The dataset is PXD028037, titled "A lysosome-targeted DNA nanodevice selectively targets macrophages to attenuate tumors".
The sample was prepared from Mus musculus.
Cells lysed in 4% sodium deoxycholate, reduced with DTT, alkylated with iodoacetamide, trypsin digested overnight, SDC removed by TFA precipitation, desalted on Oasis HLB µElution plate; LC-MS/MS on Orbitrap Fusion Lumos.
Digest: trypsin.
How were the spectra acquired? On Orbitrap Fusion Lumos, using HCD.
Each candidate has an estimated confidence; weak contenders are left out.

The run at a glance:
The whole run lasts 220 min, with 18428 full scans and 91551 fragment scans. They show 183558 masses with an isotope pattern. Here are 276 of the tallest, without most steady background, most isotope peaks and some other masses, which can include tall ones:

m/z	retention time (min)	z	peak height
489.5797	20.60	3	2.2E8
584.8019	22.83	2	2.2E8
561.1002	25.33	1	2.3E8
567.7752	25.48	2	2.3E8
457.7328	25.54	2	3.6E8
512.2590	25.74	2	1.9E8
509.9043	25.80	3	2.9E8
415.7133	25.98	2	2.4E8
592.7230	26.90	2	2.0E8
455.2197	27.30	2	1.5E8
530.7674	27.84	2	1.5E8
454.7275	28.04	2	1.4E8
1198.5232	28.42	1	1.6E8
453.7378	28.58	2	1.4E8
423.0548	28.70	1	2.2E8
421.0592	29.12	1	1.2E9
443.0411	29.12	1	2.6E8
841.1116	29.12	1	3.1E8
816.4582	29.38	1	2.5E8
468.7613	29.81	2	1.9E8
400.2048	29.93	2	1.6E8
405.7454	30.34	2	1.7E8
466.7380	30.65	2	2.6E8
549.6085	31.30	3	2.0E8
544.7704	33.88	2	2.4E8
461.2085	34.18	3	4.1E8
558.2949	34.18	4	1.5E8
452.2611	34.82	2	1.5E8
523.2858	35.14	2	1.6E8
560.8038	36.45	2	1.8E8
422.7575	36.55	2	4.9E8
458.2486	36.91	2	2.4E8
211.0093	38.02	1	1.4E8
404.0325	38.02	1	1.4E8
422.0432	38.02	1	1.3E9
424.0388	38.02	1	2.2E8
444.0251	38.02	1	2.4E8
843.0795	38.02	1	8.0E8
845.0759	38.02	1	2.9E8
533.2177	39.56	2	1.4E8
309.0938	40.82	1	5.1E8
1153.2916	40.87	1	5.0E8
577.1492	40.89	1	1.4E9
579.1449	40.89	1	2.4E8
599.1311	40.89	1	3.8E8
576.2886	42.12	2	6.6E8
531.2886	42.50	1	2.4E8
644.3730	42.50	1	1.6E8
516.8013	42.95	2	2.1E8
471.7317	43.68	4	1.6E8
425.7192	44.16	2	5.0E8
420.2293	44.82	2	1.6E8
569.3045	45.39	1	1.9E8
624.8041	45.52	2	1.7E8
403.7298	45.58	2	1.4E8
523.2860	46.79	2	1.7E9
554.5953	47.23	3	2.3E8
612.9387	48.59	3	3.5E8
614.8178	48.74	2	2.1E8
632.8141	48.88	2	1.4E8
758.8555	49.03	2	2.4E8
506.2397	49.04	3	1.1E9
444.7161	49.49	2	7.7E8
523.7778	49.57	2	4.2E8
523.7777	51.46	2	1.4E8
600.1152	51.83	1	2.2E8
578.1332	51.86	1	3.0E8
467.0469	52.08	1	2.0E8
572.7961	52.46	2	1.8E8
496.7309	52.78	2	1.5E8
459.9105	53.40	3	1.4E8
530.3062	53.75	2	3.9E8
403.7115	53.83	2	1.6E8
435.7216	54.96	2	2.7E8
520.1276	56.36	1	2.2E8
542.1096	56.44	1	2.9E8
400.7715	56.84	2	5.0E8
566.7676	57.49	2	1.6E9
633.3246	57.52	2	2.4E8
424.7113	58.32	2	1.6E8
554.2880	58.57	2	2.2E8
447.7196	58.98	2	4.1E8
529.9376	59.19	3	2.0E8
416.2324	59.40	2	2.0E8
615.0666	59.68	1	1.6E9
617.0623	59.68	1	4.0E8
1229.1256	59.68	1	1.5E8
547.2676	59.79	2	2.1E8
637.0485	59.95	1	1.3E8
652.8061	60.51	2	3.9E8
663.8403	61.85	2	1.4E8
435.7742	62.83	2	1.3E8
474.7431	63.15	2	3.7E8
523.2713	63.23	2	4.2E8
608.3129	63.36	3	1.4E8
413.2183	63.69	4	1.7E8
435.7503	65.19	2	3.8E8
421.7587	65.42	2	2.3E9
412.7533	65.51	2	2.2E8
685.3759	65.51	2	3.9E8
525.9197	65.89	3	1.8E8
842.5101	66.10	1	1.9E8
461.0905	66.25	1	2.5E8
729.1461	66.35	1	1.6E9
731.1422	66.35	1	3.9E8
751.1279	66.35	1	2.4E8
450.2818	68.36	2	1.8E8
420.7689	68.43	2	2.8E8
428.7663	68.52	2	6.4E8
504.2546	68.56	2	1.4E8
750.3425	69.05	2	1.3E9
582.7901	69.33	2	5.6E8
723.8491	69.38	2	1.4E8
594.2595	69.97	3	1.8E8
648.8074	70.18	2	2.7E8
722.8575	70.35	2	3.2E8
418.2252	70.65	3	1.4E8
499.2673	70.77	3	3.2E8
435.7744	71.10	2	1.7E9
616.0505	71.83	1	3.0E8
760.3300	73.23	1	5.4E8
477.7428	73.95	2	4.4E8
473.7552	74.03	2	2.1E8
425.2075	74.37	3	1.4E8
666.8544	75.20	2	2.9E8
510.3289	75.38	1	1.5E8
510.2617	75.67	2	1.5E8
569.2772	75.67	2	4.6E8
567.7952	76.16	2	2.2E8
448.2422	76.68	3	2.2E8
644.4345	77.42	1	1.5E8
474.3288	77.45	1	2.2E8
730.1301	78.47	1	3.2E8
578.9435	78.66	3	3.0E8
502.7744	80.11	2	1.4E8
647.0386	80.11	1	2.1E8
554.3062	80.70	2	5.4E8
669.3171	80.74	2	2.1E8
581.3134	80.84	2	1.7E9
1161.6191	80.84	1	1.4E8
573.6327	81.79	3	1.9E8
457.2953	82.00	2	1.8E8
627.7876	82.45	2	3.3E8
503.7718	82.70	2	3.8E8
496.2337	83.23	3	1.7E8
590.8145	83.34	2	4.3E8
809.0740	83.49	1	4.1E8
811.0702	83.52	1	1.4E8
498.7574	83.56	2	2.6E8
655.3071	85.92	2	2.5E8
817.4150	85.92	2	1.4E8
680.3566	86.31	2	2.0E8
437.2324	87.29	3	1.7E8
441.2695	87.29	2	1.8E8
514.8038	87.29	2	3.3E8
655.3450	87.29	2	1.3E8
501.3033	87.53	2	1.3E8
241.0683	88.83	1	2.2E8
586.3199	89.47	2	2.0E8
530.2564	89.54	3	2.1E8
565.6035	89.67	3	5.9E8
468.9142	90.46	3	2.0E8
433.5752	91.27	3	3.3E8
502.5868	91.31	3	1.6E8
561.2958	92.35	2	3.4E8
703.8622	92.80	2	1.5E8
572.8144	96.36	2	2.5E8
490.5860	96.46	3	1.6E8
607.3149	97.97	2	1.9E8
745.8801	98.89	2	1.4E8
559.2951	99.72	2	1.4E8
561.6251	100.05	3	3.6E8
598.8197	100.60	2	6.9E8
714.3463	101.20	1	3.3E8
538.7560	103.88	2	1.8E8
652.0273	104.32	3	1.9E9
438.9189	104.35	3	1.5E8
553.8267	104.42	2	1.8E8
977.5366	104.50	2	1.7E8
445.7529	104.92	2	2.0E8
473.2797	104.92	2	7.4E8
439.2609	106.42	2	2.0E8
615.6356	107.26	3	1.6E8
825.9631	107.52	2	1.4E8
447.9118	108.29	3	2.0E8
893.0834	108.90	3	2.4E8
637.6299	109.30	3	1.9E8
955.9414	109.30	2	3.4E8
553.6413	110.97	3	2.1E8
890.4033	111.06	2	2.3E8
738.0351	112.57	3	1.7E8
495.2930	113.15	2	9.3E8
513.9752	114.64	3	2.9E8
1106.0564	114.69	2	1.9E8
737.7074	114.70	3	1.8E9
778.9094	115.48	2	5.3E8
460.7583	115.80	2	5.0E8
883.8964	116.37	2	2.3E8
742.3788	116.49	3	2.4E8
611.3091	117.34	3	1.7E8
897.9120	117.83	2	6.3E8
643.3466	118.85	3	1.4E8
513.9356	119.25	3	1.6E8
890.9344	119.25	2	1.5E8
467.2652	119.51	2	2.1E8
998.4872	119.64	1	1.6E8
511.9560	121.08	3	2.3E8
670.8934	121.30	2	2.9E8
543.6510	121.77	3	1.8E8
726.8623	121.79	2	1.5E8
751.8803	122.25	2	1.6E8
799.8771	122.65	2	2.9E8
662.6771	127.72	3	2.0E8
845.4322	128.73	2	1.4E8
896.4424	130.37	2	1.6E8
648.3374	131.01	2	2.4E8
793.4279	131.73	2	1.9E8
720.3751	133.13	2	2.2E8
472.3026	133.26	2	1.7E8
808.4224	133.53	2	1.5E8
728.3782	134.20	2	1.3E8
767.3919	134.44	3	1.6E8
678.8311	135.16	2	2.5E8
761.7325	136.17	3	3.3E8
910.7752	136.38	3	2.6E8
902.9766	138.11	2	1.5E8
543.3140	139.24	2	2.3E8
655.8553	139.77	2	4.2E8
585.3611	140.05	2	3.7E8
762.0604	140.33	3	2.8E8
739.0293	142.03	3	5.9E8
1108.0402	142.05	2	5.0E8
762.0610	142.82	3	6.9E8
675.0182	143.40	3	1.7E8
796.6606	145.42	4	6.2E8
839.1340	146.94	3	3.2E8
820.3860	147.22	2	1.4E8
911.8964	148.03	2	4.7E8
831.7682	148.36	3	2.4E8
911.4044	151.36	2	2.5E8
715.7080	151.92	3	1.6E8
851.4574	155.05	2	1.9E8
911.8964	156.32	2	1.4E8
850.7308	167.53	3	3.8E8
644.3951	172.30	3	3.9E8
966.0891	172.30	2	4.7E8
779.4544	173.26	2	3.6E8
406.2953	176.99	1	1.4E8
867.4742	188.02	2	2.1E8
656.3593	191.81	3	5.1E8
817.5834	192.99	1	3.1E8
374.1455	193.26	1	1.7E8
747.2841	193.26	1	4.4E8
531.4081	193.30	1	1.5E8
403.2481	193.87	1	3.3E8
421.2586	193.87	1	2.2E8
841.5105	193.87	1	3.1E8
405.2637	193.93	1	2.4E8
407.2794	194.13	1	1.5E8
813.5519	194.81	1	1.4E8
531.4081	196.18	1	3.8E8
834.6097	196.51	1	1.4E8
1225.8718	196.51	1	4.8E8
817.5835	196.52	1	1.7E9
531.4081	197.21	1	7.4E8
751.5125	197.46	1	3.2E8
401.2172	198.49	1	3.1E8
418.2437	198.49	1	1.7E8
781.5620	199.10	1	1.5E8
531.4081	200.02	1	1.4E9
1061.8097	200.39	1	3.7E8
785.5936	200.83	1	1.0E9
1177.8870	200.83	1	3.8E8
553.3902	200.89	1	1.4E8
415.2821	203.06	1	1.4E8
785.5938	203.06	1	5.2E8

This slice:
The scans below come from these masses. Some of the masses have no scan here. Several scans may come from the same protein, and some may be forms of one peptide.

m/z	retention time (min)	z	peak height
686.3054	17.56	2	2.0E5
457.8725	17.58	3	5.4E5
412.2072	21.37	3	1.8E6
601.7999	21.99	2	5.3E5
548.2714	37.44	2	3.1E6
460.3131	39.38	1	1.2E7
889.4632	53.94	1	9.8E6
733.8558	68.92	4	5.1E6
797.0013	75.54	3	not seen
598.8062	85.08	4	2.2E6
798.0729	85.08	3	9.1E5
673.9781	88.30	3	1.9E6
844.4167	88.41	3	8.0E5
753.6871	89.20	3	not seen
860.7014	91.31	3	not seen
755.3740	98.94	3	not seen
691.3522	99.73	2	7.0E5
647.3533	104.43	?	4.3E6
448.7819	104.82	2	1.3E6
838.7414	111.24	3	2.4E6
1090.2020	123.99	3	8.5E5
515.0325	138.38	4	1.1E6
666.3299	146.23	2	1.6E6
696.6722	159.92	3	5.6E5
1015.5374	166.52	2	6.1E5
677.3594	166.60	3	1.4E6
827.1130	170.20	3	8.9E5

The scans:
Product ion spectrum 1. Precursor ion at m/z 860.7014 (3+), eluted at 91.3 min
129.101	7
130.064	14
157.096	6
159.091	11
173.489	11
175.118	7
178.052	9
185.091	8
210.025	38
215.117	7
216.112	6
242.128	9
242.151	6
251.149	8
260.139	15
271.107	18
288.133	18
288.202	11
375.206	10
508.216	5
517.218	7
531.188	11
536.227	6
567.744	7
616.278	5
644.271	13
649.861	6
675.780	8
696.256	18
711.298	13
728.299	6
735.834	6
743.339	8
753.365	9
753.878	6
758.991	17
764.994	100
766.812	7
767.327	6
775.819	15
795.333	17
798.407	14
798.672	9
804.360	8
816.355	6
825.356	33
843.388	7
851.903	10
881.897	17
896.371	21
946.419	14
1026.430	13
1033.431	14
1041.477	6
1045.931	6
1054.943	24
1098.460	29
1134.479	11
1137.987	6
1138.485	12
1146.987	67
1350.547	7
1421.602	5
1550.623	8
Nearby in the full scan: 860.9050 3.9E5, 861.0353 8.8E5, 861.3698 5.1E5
Proposed peptide: WTPSGC[+57.0215]EIVEASETHTVC[+57.0215]SC[+57.0215]NR
Confidence: very strong
Competing matches: none
Source protein: Adhesion G protein-coupled receptor E1 (Adgre1, Q61549)
Ions assigned:
m/z 764.994: y20 3+
m/z 1146.987: y20 2+
m/z 825.356: y14 2+
m/z 1098.460: y19 2+
m/z 1054.943: y18 2+
m/z 896.371: y7
m/z 288.133: b2
m/z 696.256: y5
m/z 881.897: y15 2+
m/z 775.819: y13 2+
m/z 260.139: a2
m/z 946.419: y16 2+
m/z 1033.431: y8
m/z 711.298: y12 2+
m/z 1026.430: y17 2+
m/z 644.271: internal-PSGC[+57.0215]EI
m/z 1138.485: y20-H2O 2+ 13C
m/z 531.188: internal-PSGC[+57.0215]E
m/z 1134.479: y9
m/z 159.091: imm(W)
m/z 798.672: y21 3+
m/z 185.091: internal-PS
m/z 1550.623: y13
m/z 675.780: y11 2+
m/z 766.812: y13-H2O 2+
m/z 517.218: y8 2+
m/z 175.118: y1
m/z 1350.547: y11
m/z 567.744: y9 2+
m/z 157.096: internal-PS-CO
m/z 816.355: y14-H2O 2+
m/z 1137.987: y20-H2O 2+
m/z 1045.931: y18-H2O 2+
m/z 536.227: y4
m/z 1421.602: y12
m/z 508.216: y8-H2O 2+

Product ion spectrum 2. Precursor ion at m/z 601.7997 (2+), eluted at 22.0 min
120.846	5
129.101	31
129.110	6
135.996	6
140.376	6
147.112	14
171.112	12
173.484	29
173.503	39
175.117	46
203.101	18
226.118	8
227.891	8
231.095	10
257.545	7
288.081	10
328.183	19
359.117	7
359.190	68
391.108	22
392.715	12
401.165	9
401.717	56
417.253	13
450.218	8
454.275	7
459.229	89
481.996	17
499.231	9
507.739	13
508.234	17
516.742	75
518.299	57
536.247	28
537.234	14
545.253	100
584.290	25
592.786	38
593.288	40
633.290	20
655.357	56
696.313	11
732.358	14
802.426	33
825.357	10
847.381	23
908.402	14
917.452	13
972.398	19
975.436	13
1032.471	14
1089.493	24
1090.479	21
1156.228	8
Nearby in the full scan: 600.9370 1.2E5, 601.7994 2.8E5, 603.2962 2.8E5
Proposed peptide: none found

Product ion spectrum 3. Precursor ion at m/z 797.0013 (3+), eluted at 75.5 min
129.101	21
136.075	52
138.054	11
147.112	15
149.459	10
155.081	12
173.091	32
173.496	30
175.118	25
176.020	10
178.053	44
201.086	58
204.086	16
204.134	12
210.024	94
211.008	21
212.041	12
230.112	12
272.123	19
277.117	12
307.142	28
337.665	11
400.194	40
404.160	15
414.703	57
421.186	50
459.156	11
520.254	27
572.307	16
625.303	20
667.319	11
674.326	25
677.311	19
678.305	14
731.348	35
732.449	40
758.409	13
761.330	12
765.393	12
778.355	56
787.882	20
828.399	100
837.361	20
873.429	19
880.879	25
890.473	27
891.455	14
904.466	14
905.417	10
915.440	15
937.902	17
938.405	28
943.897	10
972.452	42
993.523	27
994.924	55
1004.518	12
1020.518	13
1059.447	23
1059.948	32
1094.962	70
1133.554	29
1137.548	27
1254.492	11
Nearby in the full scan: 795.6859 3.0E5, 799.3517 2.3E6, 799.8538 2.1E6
Proposed peptide: AEAENNSGVESSGYGSPGPTWDR with a sodium ion in place of a proton (+21.982 Da); the site is not settled
Confidence: strong
Competing matches: none
Source protein: a variant or close relative of ATP-dependent RNA helicase A (Dhx9, O70133)
Ions assigned:
m/z 828.399: y7
m/z 1094.962: y21 2+
m/z 201.086: b2
m/z 414.703: y7 2+
m/z 994.924: y19 2+
m/z 136.075: imm(Y)
m/z 972.452: y9
m/z 731.348: y6
m/z 1059.948: y20 2+ 13C
m/z 173.091: a2
m/z 938.405: y18 2+ 13C
m/z 175.118: y1
m/z 880.879: y17 2+
m/z 674.326: y5
m/z 1059.447: y20 2+
m/z 837.361: y16 2+
m/z 272.123: b3
m/z 937.902: y18 2+
m/z 915.440: y8
m/z 155.081: internal-PG
m/z 1254.492: b13
m/z 337.665: y5 2+

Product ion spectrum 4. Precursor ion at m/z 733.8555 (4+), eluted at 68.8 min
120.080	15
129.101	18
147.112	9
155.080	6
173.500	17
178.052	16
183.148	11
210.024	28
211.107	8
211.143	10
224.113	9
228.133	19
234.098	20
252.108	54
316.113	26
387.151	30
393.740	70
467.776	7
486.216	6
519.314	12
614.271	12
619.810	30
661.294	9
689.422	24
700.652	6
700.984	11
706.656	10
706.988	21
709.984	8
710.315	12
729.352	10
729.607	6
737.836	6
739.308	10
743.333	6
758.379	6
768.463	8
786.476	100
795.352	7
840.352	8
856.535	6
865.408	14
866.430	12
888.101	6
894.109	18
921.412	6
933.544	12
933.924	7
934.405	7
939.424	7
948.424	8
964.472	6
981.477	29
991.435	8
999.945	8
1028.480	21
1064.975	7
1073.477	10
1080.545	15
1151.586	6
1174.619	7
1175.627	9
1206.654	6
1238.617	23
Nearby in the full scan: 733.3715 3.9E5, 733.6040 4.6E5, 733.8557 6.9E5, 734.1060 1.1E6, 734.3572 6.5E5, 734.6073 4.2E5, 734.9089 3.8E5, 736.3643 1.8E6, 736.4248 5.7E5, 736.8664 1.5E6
Proposed peptide: no reliable match
Some peaks fit a peptide that may have been co-isolated: GGHPSSSETKEEQNKEDGTFPGLTGTLK, charge 4, m/z 733.61; its peaks: y1 147.112, b3 252.108, y5 519.314, y7 689.422, y8 786.476, b9 840.352, y9 933.544

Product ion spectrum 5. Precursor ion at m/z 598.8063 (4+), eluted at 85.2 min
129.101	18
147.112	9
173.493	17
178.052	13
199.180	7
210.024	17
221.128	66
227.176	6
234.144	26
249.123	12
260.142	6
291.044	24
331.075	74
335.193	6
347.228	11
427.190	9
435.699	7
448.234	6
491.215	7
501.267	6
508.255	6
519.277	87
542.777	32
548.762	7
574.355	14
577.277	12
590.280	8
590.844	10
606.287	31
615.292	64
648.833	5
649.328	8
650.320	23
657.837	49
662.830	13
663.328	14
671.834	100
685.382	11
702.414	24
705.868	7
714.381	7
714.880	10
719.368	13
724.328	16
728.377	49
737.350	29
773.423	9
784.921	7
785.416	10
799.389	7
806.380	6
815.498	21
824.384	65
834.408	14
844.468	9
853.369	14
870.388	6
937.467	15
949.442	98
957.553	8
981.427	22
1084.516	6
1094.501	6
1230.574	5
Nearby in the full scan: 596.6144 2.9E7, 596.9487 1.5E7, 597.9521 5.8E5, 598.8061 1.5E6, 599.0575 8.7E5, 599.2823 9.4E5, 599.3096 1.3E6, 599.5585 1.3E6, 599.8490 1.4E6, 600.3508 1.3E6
Proposed peptide: KTDLSSHSQTSGILLSSMPSTSK
Confidence: strong
Competing matches: none
Source protein: Adhesion G protein-coupled receptor E1 (Adgre1, Q61549)
Ions assigned:
m/z 671.834: b13 2+
m/z 519.277: y5
m/z 824.384: y8
m/z 615.292: b12 2+
m/z 728.377: b14 2+
m/z 606.287: b12-H2O 2+
m/z 737.350: y7
m/z 234.144: y2
m/z 650.320: y6
m/z 129.101: y1-H2O
m/z 937.467: y9
m/z 663.328: b13-H2O 2+ 13C
m/z 662.830: b13-H2O 2+
m/z 719.368: b14-H2O 2+
m/z 785.416: b15 2+ 13C
m/z 147.112: y1
m/z 784.921: b15 2+
m/z 199.180: internal-IL-CO
m/z 227.176: internal-IL
m/z 335.193: y3
m/z 260.142: y5 2+
m/z 501.267: y5-H2O
m/z 806.380: y8-H2O
Apparently also in the isolation window: LGHAETDEQLQNIISK, charge 3, m/z 599.31; its peaks: y3 347.228, b5 508.255, y5 574.355, y6 702.414, b7 724.328, y7 815.498, b8 853.369, b9 981.427

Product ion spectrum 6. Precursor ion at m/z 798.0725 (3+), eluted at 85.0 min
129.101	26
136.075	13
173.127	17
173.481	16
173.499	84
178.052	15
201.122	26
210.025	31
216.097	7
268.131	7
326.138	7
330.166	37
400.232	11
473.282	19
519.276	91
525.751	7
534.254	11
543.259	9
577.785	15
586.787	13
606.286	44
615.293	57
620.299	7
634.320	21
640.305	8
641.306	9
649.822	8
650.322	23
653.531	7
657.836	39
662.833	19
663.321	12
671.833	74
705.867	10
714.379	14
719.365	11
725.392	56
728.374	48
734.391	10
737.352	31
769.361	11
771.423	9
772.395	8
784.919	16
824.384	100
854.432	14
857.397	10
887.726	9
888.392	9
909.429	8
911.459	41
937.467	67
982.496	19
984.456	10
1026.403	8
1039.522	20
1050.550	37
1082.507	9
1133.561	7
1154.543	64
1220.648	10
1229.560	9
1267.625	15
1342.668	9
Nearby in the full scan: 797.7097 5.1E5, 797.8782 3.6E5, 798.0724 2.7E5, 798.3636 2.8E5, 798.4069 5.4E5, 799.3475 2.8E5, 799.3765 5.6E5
The same neutral mass as scan 5, at another charge and at about the same time. Shared peaks include scan 5's b13 2+, b14 2+, b15 2+, y5, y6, y7, y8 and y9.
Proposed peptide: KTDLSSHSQTSGILLSSMPSTSK
Confidence: strong
Competing matches: none
Source protein: Adhesion G protein-coupled receptor E1 (Adgre1, Q61549)
Ions assigned:
m/z 824.384: y8
m/z 519.276: y5
m/z 671.833: b13 2+
m/z 937.467: y9
m/z 1154.543: b11-H2O
m/z 615.293: b12 2+
m/z 728.374: b14 2+
m/z 606.286: b12-H2O 2+
m/z 1050.550: y10
m/z 737.352: y7
m/z 129.101: y1-H2O
m/z 650.322: y6
m/z 662.833: b13-H2O 2+
m/z 784.919: b15 2+
m/z 577.785: b11-H2O 2+
m/z 586.787: b11 2+
m/z 663.321: b13-NH3 2+
m/z 719.365: b14-H2O 2+
m/z 534.254: b10-H2O 2+
m/z 1220.648: y12
m/z 1229.560: b12
m/z 543.259: b10 2+
m/z 1342.668: b13
m/z 216.097: internal-SQ
Apparently also in the isolation window: SLELNGAGEPVEGAPR, charge 2, m/z 798.41; its peaks: b2 201.122, b3 330.166, y4 400.232, y7 725.392, y8 854.432, y9 911.459, y10 982.496, y11 1039.522

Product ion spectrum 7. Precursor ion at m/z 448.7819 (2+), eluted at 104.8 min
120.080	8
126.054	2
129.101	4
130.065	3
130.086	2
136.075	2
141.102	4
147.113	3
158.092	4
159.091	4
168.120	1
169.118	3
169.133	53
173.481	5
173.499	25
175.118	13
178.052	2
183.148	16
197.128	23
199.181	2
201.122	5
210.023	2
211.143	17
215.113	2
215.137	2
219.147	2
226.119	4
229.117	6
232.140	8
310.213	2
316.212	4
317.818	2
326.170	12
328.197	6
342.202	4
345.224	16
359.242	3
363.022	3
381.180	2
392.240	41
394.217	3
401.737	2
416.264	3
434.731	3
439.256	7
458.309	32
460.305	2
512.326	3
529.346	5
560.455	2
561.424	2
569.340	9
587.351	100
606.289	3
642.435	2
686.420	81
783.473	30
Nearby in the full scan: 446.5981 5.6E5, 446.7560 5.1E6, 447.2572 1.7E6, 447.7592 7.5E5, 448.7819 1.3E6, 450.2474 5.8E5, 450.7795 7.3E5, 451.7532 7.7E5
Proposed peptide: LPVEILGR
Confidence: very strong
Competing matches: none
Source protein: Epidermal growth factor receptor substrate 15 (Eps15, P42567)
Ions assigned:
m/z 587.351: y5
m/z 686.420: y6
m/z 169.133: internal-PV-CO
m/z 392.240: y7 2+
m/z 458.309: y4
m/z 783.473: y7
m/z 197.128: internal-PV
m/z 211.143: b2
m/z 183.148: a2
m/z 345.224: y3
m/z 175.118: y1
m/z 326.170: internal-PVE
m/z 569.340: y5-H2O
m/z 232.140: y2
m/z 439.256: b4
m/z 229.117: internal-VE
m/z 328.197: y3-NH3
m/z 201.122: internal-VE-CO
m/z 158.092: y1-NH3
m/z 342.202: internal-VEI
m/z 310.213: b3
m/z 215.113: y2-NH3

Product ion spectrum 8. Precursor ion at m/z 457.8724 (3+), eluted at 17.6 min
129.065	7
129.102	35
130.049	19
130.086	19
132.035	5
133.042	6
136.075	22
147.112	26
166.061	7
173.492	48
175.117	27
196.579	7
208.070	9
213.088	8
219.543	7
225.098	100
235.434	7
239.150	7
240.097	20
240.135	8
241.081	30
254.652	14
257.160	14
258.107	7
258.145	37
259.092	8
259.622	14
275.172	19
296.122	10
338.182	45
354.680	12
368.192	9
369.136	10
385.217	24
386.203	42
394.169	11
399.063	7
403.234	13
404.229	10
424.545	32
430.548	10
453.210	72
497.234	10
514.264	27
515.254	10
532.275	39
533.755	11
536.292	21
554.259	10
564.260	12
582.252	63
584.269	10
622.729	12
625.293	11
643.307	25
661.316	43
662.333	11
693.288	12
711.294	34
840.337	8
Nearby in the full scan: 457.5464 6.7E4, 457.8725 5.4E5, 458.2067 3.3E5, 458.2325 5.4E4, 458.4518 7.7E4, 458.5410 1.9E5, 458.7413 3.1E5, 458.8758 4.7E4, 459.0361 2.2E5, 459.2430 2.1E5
Proposed peptide: SHLDEEEEQQK
Confidence: very strong
Competing matches: none
Source protein: Phosducin-like protein (Pdcl, Q9DBX2)
Ions assigned:
m/z 225.098: b2
m/z 453.210: b4
m/z 582.252: b5
m/z 338.182: b3
m/z 661.316: y5
m/z 386.203: y3-NH3
m/z 532.275: y4
m/z 258.145: y2-NH3
m/z 129.102: y1-H2O
m/z 711.294: b6
m/z 241.081: internal-EE-H2O
m/z 514.264: y4-H2O
m/z 147.112: y1
m/z 643.307: y5-H2O
m/z 385.217: y3-H2O
m/z 240.097: internal-EQ-H2O
m/z 130.086: y1-NH3
m/z 275.172: y2
m/z 257.160: y2-H2O
m/z 403.234: y3
m/z 693.288: b6-H2O
m/z 554.259: a5
m/z 840.337: b7
m/z 259.092: internal-EE
m/z 258.107: internal-EQ

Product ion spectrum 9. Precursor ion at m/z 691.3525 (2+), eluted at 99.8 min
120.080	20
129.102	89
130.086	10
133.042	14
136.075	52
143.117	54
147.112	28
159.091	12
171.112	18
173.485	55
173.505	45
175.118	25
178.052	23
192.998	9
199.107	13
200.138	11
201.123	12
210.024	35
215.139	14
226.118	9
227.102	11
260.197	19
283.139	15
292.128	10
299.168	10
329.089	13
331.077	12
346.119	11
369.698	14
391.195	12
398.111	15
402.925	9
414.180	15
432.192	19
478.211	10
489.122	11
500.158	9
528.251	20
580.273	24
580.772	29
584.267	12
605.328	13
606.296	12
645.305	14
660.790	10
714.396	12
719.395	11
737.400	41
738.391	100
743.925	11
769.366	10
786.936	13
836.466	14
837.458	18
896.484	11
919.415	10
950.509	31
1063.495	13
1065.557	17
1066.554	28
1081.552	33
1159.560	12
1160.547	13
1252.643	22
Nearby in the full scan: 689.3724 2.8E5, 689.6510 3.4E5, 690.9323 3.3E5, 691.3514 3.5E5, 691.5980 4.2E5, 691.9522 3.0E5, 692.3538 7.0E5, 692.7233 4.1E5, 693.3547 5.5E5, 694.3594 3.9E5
Proposed peptide: GDKMNVGC[+57.0215]FIIK
Confidence: very strong
Competing matches: none
Source protein: Adhesion G protein-coupled receptor E1 (Adgre1, Q61549)
Ions assigned:
m/z 129.102: y1-H2O
m/z 737.400: y6
m/z 1081.552: y9
m/z 950.509: y8
m/z 147.112: y1
m/z 120.080: imm(F)
m/z 432.192: b4
m/z 260.197: y2
m/z 283.139: b3-H2O
m/z 414.180: b4-H2O
m/z 836.466: y7
m/z 133.042: imm(C(cam))
m/z 645.305: b6
m/z 605.328: y10 2+
m/z 130.086: y1-NH3
m/z 478.211: internal-GC[+57.0215]FI

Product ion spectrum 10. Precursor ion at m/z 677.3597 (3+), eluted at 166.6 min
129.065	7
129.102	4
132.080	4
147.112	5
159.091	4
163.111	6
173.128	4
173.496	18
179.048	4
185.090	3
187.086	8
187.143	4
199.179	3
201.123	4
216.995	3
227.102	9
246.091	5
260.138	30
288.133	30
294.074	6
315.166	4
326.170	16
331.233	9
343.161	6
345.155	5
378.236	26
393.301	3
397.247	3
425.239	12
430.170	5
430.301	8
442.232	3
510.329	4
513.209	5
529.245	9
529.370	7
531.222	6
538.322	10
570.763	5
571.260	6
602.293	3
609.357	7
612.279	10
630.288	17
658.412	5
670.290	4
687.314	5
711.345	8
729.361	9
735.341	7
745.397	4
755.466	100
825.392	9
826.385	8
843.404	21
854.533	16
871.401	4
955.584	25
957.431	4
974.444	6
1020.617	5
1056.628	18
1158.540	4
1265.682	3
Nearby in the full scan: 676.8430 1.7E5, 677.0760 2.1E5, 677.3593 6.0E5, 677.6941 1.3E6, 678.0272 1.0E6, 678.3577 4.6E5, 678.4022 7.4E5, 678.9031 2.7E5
Proposed peptide: TWGADVVNMTTVPEVVLAK
Confidence: very strong
Competing matches: none
Source protein: S-methyl-5'-thioadenosine phosphorylase (Mtap, Q9CQ65)
Ions assigned:
m/z 755.466: y7
m/z 260.138: a2
m/z 288.133: b2
m/z 378.236: y7 2+
m/z 955.584: y9
m/z 843.404: b8
m/z 1056.628: y10
m/z 630.288: b6
m/z 854.533: y8
m/z 326.170: internal-VPE
m/z 425.239: internal-VPEV
m/z 538.322: internal-PEVVL
m/z 612.279: b6-H2O
m/z 331.233: y3
m/z 825.392: b8-H2O
m/z 729.361: b7
m/z 227.102: internal-PE
m/z 711.345: b7-H2O
m/z 430.301: y4
m/z 529.370: y5
m/z 609.357: internal-PEVVLA
m/z 129.065: internal-GA
m/z 531.222: b5
m/z 974.444: b9
m/z 343.161: internal-GADV
m/z 658.412: y6
m/z 513.209: b5-H2O
m/z 430.170: internal-WGAD
m/z 147.112: y1
m/z 246.091: internal-NM
m/z 345.155: b3
m/z 129.102: y1-H2O
m/z 159.091: imm(W)
m/z 201.123: y2-NH3
m/z 602.293: a6

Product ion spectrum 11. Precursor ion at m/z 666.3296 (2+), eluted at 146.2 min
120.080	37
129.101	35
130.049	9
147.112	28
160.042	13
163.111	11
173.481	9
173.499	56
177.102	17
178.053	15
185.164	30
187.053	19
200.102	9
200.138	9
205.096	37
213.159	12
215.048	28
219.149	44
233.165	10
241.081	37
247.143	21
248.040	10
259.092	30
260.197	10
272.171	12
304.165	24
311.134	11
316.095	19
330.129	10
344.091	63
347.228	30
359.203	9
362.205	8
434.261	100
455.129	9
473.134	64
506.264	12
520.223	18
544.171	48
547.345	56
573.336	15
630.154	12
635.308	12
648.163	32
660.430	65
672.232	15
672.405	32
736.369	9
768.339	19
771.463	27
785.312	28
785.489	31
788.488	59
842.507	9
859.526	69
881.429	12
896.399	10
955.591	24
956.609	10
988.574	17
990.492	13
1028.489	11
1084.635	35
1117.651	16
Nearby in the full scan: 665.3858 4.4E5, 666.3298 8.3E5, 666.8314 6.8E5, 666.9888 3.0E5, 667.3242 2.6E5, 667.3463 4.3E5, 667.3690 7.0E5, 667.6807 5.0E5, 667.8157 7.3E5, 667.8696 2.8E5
Proposed peptide: C[+39.9949]AEEAQLISSLK
Confidence: moderate
Competing matches: none
Source protein: Epidermal growth factor receptor substrate 15 (Eps15, P42567), if the peptide is right
Ions assigned:
m/z 434.261: y4
m/z 859.526: y8
m/z 660.430: y6
m/z 473.134: b4
m/z 344.091: b3
m/z 788.488: y7
m/z 547.345: y5
m/z 544.171: b5
m/z 241.081: internal-EE-H2O
m/z 129.101: y1-H2O
m/z 259.092: internal-EE
m/z 347.228: y3
m/z 785.312: b7
m/z 215.048: b2
m/z 147.112: y1
m/z 771.463: y7-NH3
m/z 316.095: a3
m/z 187.053: a2
m/z 988.574: y9
m/z 672.232: b6
m/z 260.197: y2
m/z 330.129: internal-AEE
m/z 200.102: internal-AQ

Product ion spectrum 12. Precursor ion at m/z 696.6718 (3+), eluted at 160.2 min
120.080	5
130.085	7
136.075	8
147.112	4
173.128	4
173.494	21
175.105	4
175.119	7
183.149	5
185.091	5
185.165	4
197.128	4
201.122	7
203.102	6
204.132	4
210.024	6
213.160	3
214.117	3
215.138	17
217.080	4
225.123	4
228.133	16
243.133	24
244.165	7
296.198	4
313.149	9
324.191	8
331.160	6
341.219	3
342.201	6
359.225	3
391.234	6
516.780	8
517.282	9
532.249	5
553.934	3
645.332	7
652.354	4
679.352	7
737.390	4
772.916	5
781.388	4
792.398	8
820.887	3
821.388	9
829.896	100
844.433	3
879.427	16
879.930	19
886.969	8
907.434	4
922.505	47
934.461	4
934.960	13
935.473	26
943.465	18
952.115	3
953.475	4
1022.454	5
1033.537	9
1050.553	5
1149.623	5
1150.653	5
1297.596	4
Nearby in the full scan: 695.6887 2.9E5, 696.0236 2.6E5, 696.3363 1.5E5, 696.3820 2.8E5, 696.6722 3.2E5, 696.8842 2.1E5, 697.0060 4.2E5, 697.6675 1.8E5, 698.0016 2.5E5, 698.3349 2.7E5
Proposed peptide: unidentified

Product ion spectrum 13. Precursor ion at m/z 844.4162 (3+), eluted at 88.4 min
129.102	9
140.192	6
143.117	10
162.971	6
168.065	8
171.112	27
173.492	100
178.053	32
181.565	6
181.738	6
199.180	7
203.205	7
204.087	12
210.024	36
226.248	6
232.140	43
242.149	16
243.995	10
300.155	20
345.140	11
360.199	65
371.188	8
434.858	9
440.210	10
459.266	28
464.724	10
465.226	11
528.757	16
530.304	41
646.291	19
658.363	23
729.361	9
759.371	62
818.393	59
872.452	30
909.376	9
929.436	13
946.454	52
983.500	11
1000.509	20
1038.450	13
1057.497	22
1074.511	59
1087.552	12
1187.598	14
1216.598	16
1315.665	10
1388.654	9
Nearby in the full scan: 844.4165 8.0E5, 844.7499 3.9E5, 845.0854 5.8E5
Proposed peptide: C[+57.0215]KEDLILQSEQIQQC[+57.0215]QAVQGR
Confidence: very strong
Competing matches: none
Source protein: Adhesion G protein-coupled receptor E1 (Adgre1, Q61549)
Ions assigned:
m/z 360.199: y3
m/z 759.371: b6
m/z 818.393: y7
m/z 1074.511: y9
m/z 946.454: y8
m/z 232.140: y2
m/z 530.304: y5
m/z 872.452: b7
m/z 459.266: y4
m/z 171.112: internal-AV
m/z 658.363: y6
m/z 1057.497: y9-NH3
m/z 1000.509: b8
m/z 646.291: b5
m/z 1216.598: b10
m/z 242.149: internal-LQ
m/z 1187.598: y10
m/z 929.436: y8-NH3
m/z 1087.552: b9
m/z 345.140: internal-QSE
m/z 983.500: b8-NH3
m/z 143.117: internal-AV-CO
m/z 1315.665: y11
m/z 729.361: b12 2+
m/z 371.188: b6-H2O 2+

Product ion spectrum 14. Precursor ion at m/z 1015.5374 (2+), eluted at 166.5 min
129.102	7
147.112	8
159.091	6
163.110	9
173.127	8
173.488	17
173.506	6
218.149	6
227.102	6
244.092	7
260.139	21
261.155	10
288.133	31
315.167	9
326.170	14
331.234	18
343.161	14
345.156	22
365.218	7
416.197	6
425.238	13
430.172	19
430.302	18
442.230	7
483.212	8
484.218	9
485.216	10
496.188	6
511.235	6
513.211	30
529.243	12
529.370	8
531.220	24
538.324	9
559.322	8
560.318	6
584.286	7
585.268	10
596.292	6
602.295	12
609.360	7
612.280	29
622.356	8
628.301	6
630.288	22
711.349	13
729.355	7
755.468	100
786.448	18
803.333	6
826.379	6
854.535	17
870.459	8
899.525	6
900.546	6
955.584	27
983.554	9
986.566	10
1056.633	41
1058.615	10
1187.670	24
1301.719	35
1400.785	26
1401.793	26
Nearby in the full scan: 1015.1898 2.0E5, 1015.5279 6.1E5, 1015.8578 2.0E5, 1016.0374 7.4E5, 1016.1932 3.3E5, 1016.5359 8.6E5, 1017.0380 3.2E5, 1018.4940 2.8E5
The same neutral mass as scan 10, at another charge and at about the same time. Recurring here: that scan's y1, y3, y4, y5, y7, y8, y9 and y10.
Proposed peptide: TWGADVVNMTTVPEVVLAK
Confidence: very strong
Competing matches: none
Source protein: S-methyl-5'-thioadenosine phosphorylase (Mtap, Q9CQ65)
Ions assigned:
m/z 755.468: y7
m/z 1056.633: y10
m/z 1301.719: y12
m/z 288.133: b2
m/z 513.211: b5-H2O
m/z 612.280: b6-H2O
m/z 955.584: y9
m/z 1401.793: y13 13C
m/z 1400.785: y13
m/z 1187.670: y11
m/z 531.220: b5
m/z 345.156: b3
m/z 630.288: b6
m/z 260.139: a2
m/z 430.172: internal-WGAD
m/z 430.302: y4
m/z 331.234: y3
m/z 854.535: y8
m/z 326.170: internal-VPE
m/z 343.161: internal-GADV
m/z 425.238: internal-VPEV
m/z 711.349: b7-H2O
m/z 602.295: a6
m/z 538.324: internal-PEVVL
m/z 529.370: y5
m/z 147.112: y1
m/z 609.360: internal-PEVVLA
m/z 244.092: internal-GAD
m/z 129.102: y1-H2O
m/z 729.355: b7
m/z 218.149: y2
m/z 826.379: b8-NH3
m/z 159.091: imm(W)
m/z 416.197: b4
m/z 227.102: internal-PE
Apparently also in the isolation window: TVPPAVTGVTFLSGGQSEEEASINLNAINK, charge 3, m/z 1015.19; its peaks: y2 261.155, y5 559.322, y7 786.448, y8 899.525, y9 986.566

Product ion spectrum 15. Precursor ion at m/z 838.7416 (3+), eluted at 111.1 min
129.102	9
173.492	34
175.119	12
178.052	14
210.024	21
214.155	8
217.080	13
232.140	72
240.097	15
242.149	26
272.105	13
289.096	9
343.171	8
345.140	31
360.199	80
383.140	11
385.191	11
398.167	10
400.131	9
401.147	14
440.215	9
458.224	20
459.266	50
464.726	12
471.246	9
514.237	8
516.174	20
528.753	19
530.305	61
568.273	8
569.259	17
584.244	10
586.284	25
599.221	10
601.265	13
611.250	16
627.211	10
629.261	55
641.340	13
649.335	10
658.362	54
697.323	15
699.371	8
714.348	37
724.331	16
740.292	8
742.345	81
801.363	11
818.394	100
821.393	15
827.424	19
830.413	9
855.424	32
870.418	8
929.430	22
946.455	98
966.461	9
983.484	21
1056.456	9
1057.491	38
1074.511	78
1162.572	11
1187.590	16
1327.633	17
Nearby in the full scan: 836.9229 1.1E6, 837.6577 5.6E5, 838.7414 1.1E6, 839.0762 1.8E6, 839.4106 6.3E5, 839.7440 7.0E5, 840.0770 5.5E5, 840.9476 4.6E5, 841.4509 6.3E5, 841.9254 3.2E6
Relative to scan 13, this peptide measures about 17.02 Da lighter. Shared peaks include scan 13's y3, y4, y5, y6, y7, y8, y9 and y10. Moved by the same mass: scan 13's b5 to 629.261, b6 to 742.345, b7 to 855.424, b8 to 983.484.
Proposed peptide: C[+39.9949]KEDLILQSEQIQQC[+57.0215]QAVQGR
Confidence: moderate
Competing matches: none
Source protein: Adhesion G protein-coupled receptor E1 (Adgre1, Q61549), if the peptide is right
Ions assigned:
m/z 818.394: y7
m/z 946.455: y8
m/z 742.345: b6
m/z 360.199: y3
m/z 1074.511: y9
m/z 232.140: y2
m/z 530.305: y5
m/z 629.261: b5
m/z 658.362: y6
m/z 459.266: y4
m/z 1057.491: y9-NH3
m/z 714.348: a6
m/z 855.424: b7
m/z 345.140: internal-QSE
m/z 242.149: internal-LQ
m/z 929.430: y8-NH3
m/z 983.484: b8
m/z 458.224: internal-LQSE
m/z 516.174: b4
m/z 1327.633: b11
m/z 611.250: b5-H2O
m/z 1187.590: y10
m/z 724.331: b6-H2O
m/z 821.393: y14-H2O 2+
m/z 401.147: b3
m/z 641.340: y6-NH3
m/z 601.265: a5
m/z 272.105: b2
m/z 217.080: internal-SE
m/z 175.119: y1
m/z 383.140: b3-H2O
m/z 801.363: y7-NH3
m/z 289.096: internal-QC[+57.0215]
m/z 471.246: internal-EDLI
m/z 966.461: b8-NH3
m/z 343.171: y3-NH3
m/z 214.155: internal-LQ-CO

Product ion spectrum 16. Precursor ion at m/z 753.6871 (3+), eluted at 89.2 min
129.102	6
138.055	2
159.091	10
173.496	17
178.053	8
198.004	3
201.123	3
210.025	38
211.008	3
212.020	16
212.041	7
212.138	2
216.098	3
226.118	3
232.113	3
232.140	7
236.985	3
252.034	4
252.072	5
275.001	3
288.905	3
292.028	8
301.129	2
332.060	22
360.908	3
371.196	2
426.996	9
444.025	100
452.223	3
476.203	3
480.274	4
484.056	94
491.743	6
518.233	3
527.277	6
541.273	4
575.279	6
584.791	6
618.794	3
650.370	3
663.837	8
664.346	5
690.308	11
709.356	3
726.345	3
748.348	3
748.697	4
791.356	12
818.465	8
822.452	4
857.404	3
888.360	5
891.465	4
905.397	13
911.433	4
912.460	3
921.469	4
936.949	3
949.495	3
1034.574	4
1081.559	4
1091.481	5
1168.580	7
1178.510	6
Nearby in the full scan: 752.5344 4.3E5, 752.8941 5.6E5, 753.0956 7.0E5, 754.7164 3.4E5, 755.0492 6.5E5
Proposed peptide: [-17.0265]-QKSERPIC[+57.0215]VSWNTDVEDGR
Confidence: very strong
Competing matches: none
Source protein: Adhesion G protein-coupled receptor E1 (Adgre1, Q61549)
Ions assigned:
m/z 905.397: y8
m/z 791.356: y7
m/z 690.308: y6
m/z 159.091: imm(W)
m/z 232.140: y2
m/z 1168.580: b10
m/z 527.277: internal-RPIC[+57.0215]
m/z 1178.510: y10
m/z 584.791: b10 2+
m/z 491.743: b8 2+
m/z 575.279: y5
m/z 1091.481: y9
m/z 888.360: y8-NH3
m/z 541.273: b9 2+
m/z 1081.559: b9
m/z 822.452: b7
m/z 726.345: b12-NH3 2+
m/z 476.203: y4
m/z 709.356: b6
m/z 212.138: a2

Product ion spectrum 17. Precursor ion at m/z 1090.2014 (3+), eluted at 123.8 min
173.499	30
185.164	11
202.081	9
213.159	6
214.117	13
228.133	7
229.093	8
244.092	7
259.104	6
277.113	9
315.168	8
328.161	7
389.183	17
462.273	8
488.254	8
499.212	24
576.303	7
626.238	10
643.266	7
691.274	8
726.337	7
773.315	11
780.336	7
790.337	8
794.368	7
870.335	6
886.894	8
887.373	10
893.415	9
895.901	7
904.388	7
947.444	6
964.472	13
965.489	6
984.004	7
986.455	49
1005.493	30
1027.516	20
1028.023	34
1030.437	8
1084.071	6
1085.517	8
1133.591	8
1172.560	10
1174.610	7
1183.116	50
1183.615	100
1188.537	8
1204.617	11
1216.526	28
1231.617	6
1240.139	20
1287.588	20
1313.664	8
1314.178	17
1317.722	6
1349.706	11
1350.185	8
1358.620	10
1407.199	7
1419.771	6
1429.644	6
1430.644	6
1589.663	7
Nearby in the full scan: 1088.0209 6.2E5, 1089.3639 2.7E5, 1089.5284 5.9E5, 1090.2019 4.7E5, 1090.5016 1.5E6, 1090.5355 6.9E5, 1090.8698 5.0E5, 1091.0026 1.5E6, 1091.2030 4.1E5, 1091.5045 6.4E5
Proposed peptide: VNNEDAFNPTISSSTSSVTIAKPMLEETASK
Confidence: strong
Competing matches: none
Source protein: Epidermal growth factor receptor substrate 15 (Eps15, P42567)
Ions assigned:
m/z 1183.615: y23 2+ 13C
m/z 1183.116: y23 2+
m/z 1028.023: y20 2+ 13C
m/z 1005.493: y9
m/z 1240.139: y24 2+
m/z 1027.516: y20 2+
m/z 214.117: b2
m/z 1204.617: y11
m/z 773.315: b7-NH3
m/z 1172.560: b23-NH3 2+
m/z 626.238: b6-NH3
m/z 790.337: b7
m/z 1313.664: y25 2+
m/z 1133.591: y10
m/z 904.388: b8
m/z 328.161: b3
m/z 984.004: y19 2+
m/z 1174.610: y23-NH3 2+
m/z 643.266: b6
m/z 1231.617: y24-NH3 2+
m/z 1084.071: y21 2+
m/z 1317.722: y12

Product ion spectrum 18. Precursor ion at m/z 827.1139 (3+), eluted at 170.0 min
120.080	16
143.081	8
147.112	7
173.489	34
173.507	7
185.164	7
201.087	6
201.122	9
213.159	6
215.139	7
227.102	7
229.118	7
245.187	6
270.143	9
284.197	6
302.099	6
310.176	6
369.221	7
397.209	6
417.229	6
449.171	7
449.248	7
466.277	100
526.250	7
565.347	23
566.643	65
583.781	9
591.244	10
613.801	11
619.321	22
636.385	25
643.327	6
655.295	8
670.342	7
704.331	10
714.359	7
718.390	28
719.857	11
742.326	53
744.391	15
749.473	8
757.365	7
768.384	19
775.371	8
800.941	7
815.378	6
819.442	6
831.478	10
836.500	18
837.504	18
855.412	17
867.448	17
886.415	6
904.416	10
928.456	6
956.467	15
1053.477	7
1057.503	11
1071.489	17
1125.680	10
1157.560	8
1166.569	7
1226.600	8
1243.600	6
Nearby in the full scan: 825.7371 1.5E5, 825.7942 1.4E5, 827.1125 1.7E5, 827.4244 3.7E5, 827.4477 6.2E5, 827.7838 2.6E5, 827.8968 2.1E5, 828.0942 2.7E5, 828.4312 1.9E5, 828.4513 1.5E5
Proposed peptide: LVAC[+57.0215]AQN[+0.9840]GLEVSLSSLSLAVPPPR
Confidence: strong
Competing matches: none
Source protein: Epidermal growth factor receptor substrate 15 (Eps15, P42567)
Ions assigned:
m/z 466.277: y4
m/z 636.385: y6
m/z 565.347: y5
m/z 837.504: y8 13C
m/z 836.500: y8
m/z 1057.503: b10
m/z 749.473: y7
m/z 369.221: y3
m/z 449.248: y4-NH3
m/z 185.164: a2
m/z 213.159: b2
m/z 815.378: b8
m/z 284.197: b3
m/z 928.456: b9
m/z 643.327: b6
m/z 1243.600: b12

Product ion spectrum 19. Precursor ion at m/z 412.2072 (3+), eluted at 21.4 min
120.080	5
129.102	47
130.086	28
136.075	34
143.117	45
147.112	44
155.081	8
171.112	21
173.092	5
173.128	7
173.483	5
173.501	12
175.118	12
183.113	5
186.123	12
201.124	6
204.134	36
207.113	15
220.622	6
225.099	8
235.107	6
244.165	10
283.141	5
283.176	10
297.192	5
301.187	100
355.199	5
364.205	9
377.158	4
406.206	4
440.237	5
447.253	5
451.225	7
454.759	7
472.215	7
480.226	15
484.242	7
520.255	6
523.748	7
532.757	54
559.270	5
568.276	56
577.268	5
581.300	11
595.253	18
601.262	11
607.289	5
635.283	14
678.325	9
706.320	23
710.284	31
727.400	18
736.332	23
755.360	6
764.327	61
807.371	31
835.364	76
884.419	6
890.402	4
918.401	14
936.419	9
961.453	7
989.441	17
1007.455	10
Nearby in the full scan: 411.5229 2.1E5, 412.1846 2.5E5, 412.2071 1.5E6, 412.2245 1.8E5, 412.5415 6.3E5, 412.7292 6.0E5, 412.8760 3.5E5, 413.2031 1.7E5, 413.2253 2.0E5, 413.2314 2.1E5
Proposed peptide: VAYERGEEPGK
Confidence: very strong
Competing matches: none
Source protein: ATP-dependent RNA helicase A (Dhx9, O70133)
Ions assigned:
m/z 301.187: y3
m/z 568.276: y10 2+
m/z 532.757: y9 2+
m/z 129.102: y1-H2O
m/z 143.117: a2
m/z 147.112: y1
m/z 204.134: y2
m/z 136.075: imm(Y)
m/z 130.086: y1-NH3
m/z 171.112: b2
m/z 207.113: internal-AY-CO
m/z 186.123: y2-H2O
m/z 283.176: y3-H2O
m/z 155.081: internal-PG
m/z 451.225: y8 2+
m/z 472.215: internal-ERGE
m/z 523.748: y9-H2O 2+
m/z 755.360: y7-NH3
m/z 884.419: y8-NH3
m/z 235.107: internal-AY
m/z 520.255: internal-AYER
m/z 559.270: y5
m/z 406.206: precursor-H2O 3+

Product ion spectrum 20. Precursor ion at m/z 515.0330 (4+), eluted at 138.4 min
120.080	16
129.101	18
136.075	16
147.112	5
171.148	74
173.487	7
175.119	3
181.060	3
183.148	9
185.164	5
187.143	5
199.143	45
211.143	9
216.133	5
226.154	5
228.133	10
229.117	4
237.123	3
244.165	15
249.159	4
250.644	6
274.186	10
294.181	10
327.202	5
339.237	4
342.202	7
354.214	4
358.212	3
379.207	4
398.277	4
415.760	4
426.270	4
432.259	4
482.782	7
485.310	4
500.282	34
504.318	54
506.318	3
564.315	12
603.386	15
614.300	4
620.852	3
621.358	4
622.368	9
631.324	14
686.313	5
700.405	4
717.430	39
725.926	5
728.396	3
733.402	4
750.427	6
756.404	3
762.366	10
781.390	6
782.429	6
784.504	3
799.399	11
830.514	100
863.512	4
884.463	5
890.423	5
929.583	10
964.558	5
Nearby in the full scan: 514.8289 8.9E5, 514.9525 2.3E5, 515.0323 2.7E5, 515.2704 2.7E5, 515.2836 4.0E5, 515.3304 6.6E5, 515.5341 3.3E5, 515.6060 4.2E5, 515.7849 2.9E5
Proposed peptide: EDFSKPIIYTLQHIQPK
Confidence: very strong
Competing matches: none
Source protein: Adhesion G protein-coupled receptor E1 (Adgre1, Q61549)
Ions assigned:
m/z 129.101: y1-H2O
m/z 120.080: imm(F)
m/z 136.075: imm(Y)
m/z 244.165: y2
m/z 564.315: y9 2+
m/z 799.399: b7-H2O
m/z 622.368: y5
m/z 482.782: y8 2+
m/z 750.427: y6
m/z 964.558: y8
m/z 725.926: y12 2+
m/z 686.313: b6-H2O
m/z 147.112: y1
m/z 226.154: y2-H2O
m/z 621.358: y10 2+ 13C
m/z 354.214: y3-H2O
m/z 733.402: y6-NH3
m/z 485.310: y4
m/z 863.512: y7
m/z 432.259: y7 2+
m/z 620.852: y10 2+
Apparently also in the isolation window: VVINVPIFK, charge 2, m/z 514.83; its peaks: b2 199.143, y2 294.181, b4 426.270, y4 504.318, y5 603.386, y6 717.430, y7 830.514, y8 929.583

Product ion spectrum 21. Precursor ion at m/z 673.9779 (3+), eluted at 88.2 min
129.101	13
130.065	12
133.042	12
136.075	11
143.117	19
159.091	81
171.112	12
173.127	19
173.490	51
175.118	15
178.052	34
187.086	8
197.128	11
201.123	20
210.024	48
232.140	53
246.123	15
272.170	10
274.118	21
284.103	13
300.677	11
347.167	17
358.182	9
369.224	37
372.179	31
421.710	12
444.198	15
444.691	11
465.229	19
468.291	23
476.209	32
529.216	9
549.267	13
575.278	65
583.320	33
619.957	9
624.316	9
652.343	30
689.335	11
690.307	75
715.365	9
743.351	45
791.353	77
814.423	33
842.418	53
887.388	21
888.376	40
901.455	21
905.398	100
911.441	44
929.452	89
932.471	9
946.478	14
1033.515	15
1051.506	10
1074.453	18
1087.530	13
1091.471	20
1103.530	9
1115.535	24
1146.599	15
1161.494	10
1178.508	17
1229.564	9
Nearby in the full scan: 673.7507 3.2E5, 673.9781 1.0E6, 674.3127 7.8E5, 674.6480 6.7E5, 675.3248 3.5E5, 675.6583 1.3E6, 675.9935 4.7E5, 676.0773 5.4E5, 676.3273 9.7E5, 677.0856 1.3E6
Relative to scan 16, this peptide measures about 239.13 Da lighter. Recurring here: scan 16's y2, y4, y5, y6, y7, y8, y9 and y10. Moved by the same mass, divided by the ion's charge: that scan's b7 to 583.320 (b5 here), b8 2+ to 372.179 (b6 2+ here), b9 to 842.418 (b7 here), b9 2+ to 421.710 (b7 2+ here), b10 to 929.452 (b8 here).
Proposed peptide: SERPIC[+57.0215]VSWNTDVEDGR
Confidence: very strong
Competing matches: none
Source protein: Adhesion G protein-coupled receptor E1 (Adgre1, Q61549)
Ions assigned:
m/z 905.398: y8
m/z 929.452: b8
m/z 159.091: imm(W)
m/z 791.353: y7
m/z 690.307: y6
m/z 575.278: y5
m/z 842.418: b7
m/z 232.140: y2
m/z 743.351: b6
m/z 911.441: b8-H2O
m/z 888.376: y8-NH3
m/z 583.320: b5
m/z 814.423: a7
m/z 476.209: y4
m/z 372.179: b6 2+
m/z 1115.535: b9
m/z 887.388: y8-H2O
m/z 901.455: a8
m/z 274.118: internal-SW
m/z 1091.471: y9
m/z 465.229: b8 2+
m/z 1074.453: y9-NH3
m/z 1178.508: y10
m/z 347.167: y3
m/z 246.123: internal-SW-CO
m/z 175.118: y1
m/z 444.198: y8-H2O 2+
m/z 549.267: b9-H2O 2+
m/z 1087.530: a9
m/z 421.710: b7 2+
m/z 133.042: imm(C(cam))
m/z 444.691: y8-NH3 2+
m/z 1161.494: y10-NH3
m/z 1229.564: b10

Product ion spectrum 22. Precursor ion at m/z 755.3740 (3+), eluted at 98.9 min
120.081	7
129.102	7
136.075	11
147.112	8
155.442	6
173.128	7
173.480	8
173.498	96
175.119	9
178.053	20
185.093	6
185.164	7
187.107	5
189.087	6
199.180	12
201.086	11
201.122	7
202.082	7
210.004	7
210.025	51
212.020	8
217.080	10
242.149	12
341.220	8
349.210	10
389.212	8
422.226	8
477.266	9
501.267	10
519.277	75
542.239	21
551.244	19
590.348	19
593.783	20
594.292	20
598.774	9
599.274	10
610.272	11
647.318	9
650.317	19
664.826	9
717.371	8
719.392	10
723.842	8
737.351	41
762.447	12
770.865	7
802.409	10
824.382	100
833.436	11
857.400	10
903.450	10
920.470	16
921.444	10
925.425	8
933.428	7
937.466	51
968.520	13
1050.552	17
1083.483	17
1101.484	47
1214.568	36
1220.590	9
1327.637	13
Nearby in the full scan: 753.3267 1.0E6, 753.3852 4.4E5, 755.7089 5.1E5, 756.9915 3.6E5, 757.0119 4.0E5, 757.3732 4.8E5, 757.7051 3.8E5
Against scan 6, the neutral mass is about 128.10 Da lighter. Recurring here: that scan's y5, y6, y7, y8, y9 and y10. Moved by the same mass, divided by the ion's charge: that scan's b12 to 1101.484 (b11 here), b12 2+ to 551.244 (b11 2+ here), b13 to 1214.568 (b12 here).
Proposed peptide: TDLSSHSQTSGILLSSMPSTSK
Confidence: strong
Competing matches: none
Source protein: Adhesion G protein-coupled receptor E1 (Adgre1, Q61549)
Ions assigned:
m/z 824.382: y8
m/z 519.277: y5
m/z 937.466: y9
m/z 1101.484: b11
m/z 737.351: y7
m/z 1214.568: b12
m/z 542.239: b11-H2O 2+
m/z 551.244: b11 2+
m/z 650.317: y6
m/z 1050.552: y10
m/z 1083.483: b11-H2O
m/z 1327.637: b13
m/z 599.274: b12-NH3 2+
m/z 217.080: b2
m/z 501.267: y5-H2O
m/z 598.774: b12-H2O 2+
m/z 422.226: y4
m/z 147.112: y1
m/z 173.128: internal-LS-CO
m/z 201.122: internal-LS
m/z 129.102: y1-H2O
m/z 189.087: a2
m/z 185.093: internal-PS

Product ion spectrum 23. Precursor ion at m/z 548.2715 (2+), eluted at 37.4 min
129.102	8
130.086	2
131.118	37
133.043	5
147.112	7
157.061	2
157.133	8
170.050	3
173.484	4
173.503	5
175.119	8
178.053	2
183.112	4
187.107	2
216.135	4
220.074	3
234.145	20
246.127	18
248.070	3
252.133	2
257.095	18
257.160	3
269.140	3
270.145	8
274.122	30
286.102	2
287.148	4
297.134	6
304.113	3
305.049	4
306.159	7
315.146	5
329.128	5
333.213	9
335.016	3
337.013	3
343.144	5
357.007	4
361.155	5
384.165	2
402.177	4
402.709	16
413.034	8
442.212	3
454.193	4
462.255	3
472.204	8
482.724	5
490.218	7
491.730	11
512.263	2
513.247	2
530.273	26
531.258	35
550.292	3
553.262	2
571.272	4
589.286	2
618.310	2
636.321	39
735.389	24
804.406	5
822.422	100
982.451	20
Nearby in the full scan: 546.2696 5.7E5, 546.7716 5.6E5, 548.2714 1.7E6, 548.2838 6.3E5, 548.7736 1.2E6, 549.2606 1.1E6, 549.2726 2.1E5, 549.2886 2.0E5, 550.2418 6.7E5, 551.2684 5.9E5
Proposed peptide: LC[+57.0215]SVSSEVSK
Confidence: very strong
Competing matches: none
Source protein: Adhesion G protein-coupled receptor E1 (Adgre1, Q61549)
Ions assigned:
m/z 822.422: y8
m/z 636.321: y6
m/z 274.122: b2
m/z 735.389: y7
m/z 982.451: y9
m/z 234.145: y2
m/z 246.127: a2
m/z 402.709: y8-H2O 2+
m/z 491.730: y9 2+
m/z 333.213: y3
m/z 129.102: y1-H2O
m/z 147.112: y1
m/z 482.724: y9-H2O 2+
m/z 343.144: b3-H2O
m/z 361.155: b3
m/z 133.043: imm(C(cam))
m/z 804.406: y8-H2O
m/z 216.135: y2-H2O
m/z 304.113: internal-SSE
m/z 248.070: internal-C[+57.0215]S
m/z 442.212: b4-H2O
m/z 462.255: y4
m/z 220.074: internal-C[+57.0215]S-CO
m/z 130.086: y1-NH3
m/z 618.310: y6-H2O
m/z 187.107: internal-SV
m/z 286.102: internal-SSE-H2O

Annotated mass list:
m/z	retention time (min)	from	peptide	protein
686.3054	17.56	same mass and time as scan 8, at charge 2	SHLDEEEEQQK	Pdcl
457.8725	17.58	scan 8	SHLDEEEEQQK	Pdcl
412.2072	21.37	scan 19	VAYERGEEPGK	Dhx9
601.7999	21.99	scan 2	unlabelled	-
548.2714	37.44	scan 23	LC[+57.0215]SVSSEVSK	Adgre1
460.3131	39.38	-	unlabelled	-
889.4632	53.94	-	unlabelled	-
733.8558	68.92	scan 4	unlabelled	-
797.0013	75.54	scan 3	AEAENNSGVESSGYGSPGPTWDR with a sodium ion in place of a proton (+21.982 Da) (unlocalised)	a variant or close relative of Dhx9
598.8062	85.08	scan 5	KTDLSSHSQTSGILLSSMPSTSK	Adgre1
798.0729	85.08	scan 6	KTDLSSHSQTSGILLSSMPSTSK	Adgre1
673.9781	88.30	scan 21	SERPIC[+57.0215]VSWNTDVEDGR	Adgre1
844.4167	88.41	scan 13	C[+57.0215]KEDLILQSEQIQQC[+57.0215]QAVQGR	Adgre1
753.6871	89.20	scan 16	[-17.0265]-QKSERPIC[+57.0215]VSWNTDVEDGR	Adgre1
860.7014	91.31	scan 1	WTPSGC[+57.0215]EIVEASETHTVC[+57.0215]SC[+57.0215]NR	Adgre1
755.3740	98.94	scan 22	TDLSSHSQTSGILLSSMPSTSK	Adgre1
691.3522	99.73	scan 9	GDKMNVGC[+57.0215]FIIK	Adgre1
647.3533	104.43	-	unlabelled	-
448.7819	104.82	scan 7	LPVEILGR	Eps15
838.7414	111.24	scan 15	C[+39.9949]KEDLILQSEQIQQC[+57.0215]QAVQGR (uncertain)	Adgre1, if the peptide is right
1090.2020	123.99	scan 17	VNNEDAFNPTISSSTSSVTIAKPMLEETASK	Eps15
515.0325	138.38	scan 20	EDFSKPIIYTLQHIQPK	Adgre1
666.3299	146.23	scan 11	C[+39.9949]AEEAQLISSLK (uncertain)	Eps15, if the peptide is right
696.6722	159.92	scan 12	unlabelled	-
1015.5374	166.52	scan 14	TWGADVVNMTTVPEVVLAK	Mtap
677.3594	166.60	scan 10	TWGADVVNMTTVPEVVLAK	Mtap
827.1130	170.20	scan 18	LVAC[+57.0215]AQN[+0.9840]GLEVSLSSLSLAVPPPR	Eps15

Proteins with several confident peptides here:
- Scans 1, 5, 6, 9, 13, 16, 20, 21, 22 and 23: 9 peptides of Adhesion G protein-coupled receptor E1 (Adgre1, Q61549). These scans cover residues 373-393, 507-518, 571-628, 825-834 and 907-929 of its 931 residues. Scan 15 may belong here too.
- Scans 3 and 19: 2 peptides of ATP-dependent RNA helicase A (Dhx9, O70133) or of its close relatives.
- Scans 7, 17 and 18: 3 peptides of Epidermal growth factor receptor substrate 15 (Eps15, P42567). These scans cover residues 79-102, 160-167 and 735-765 of its 897 residues. Scan 11 may belong here too.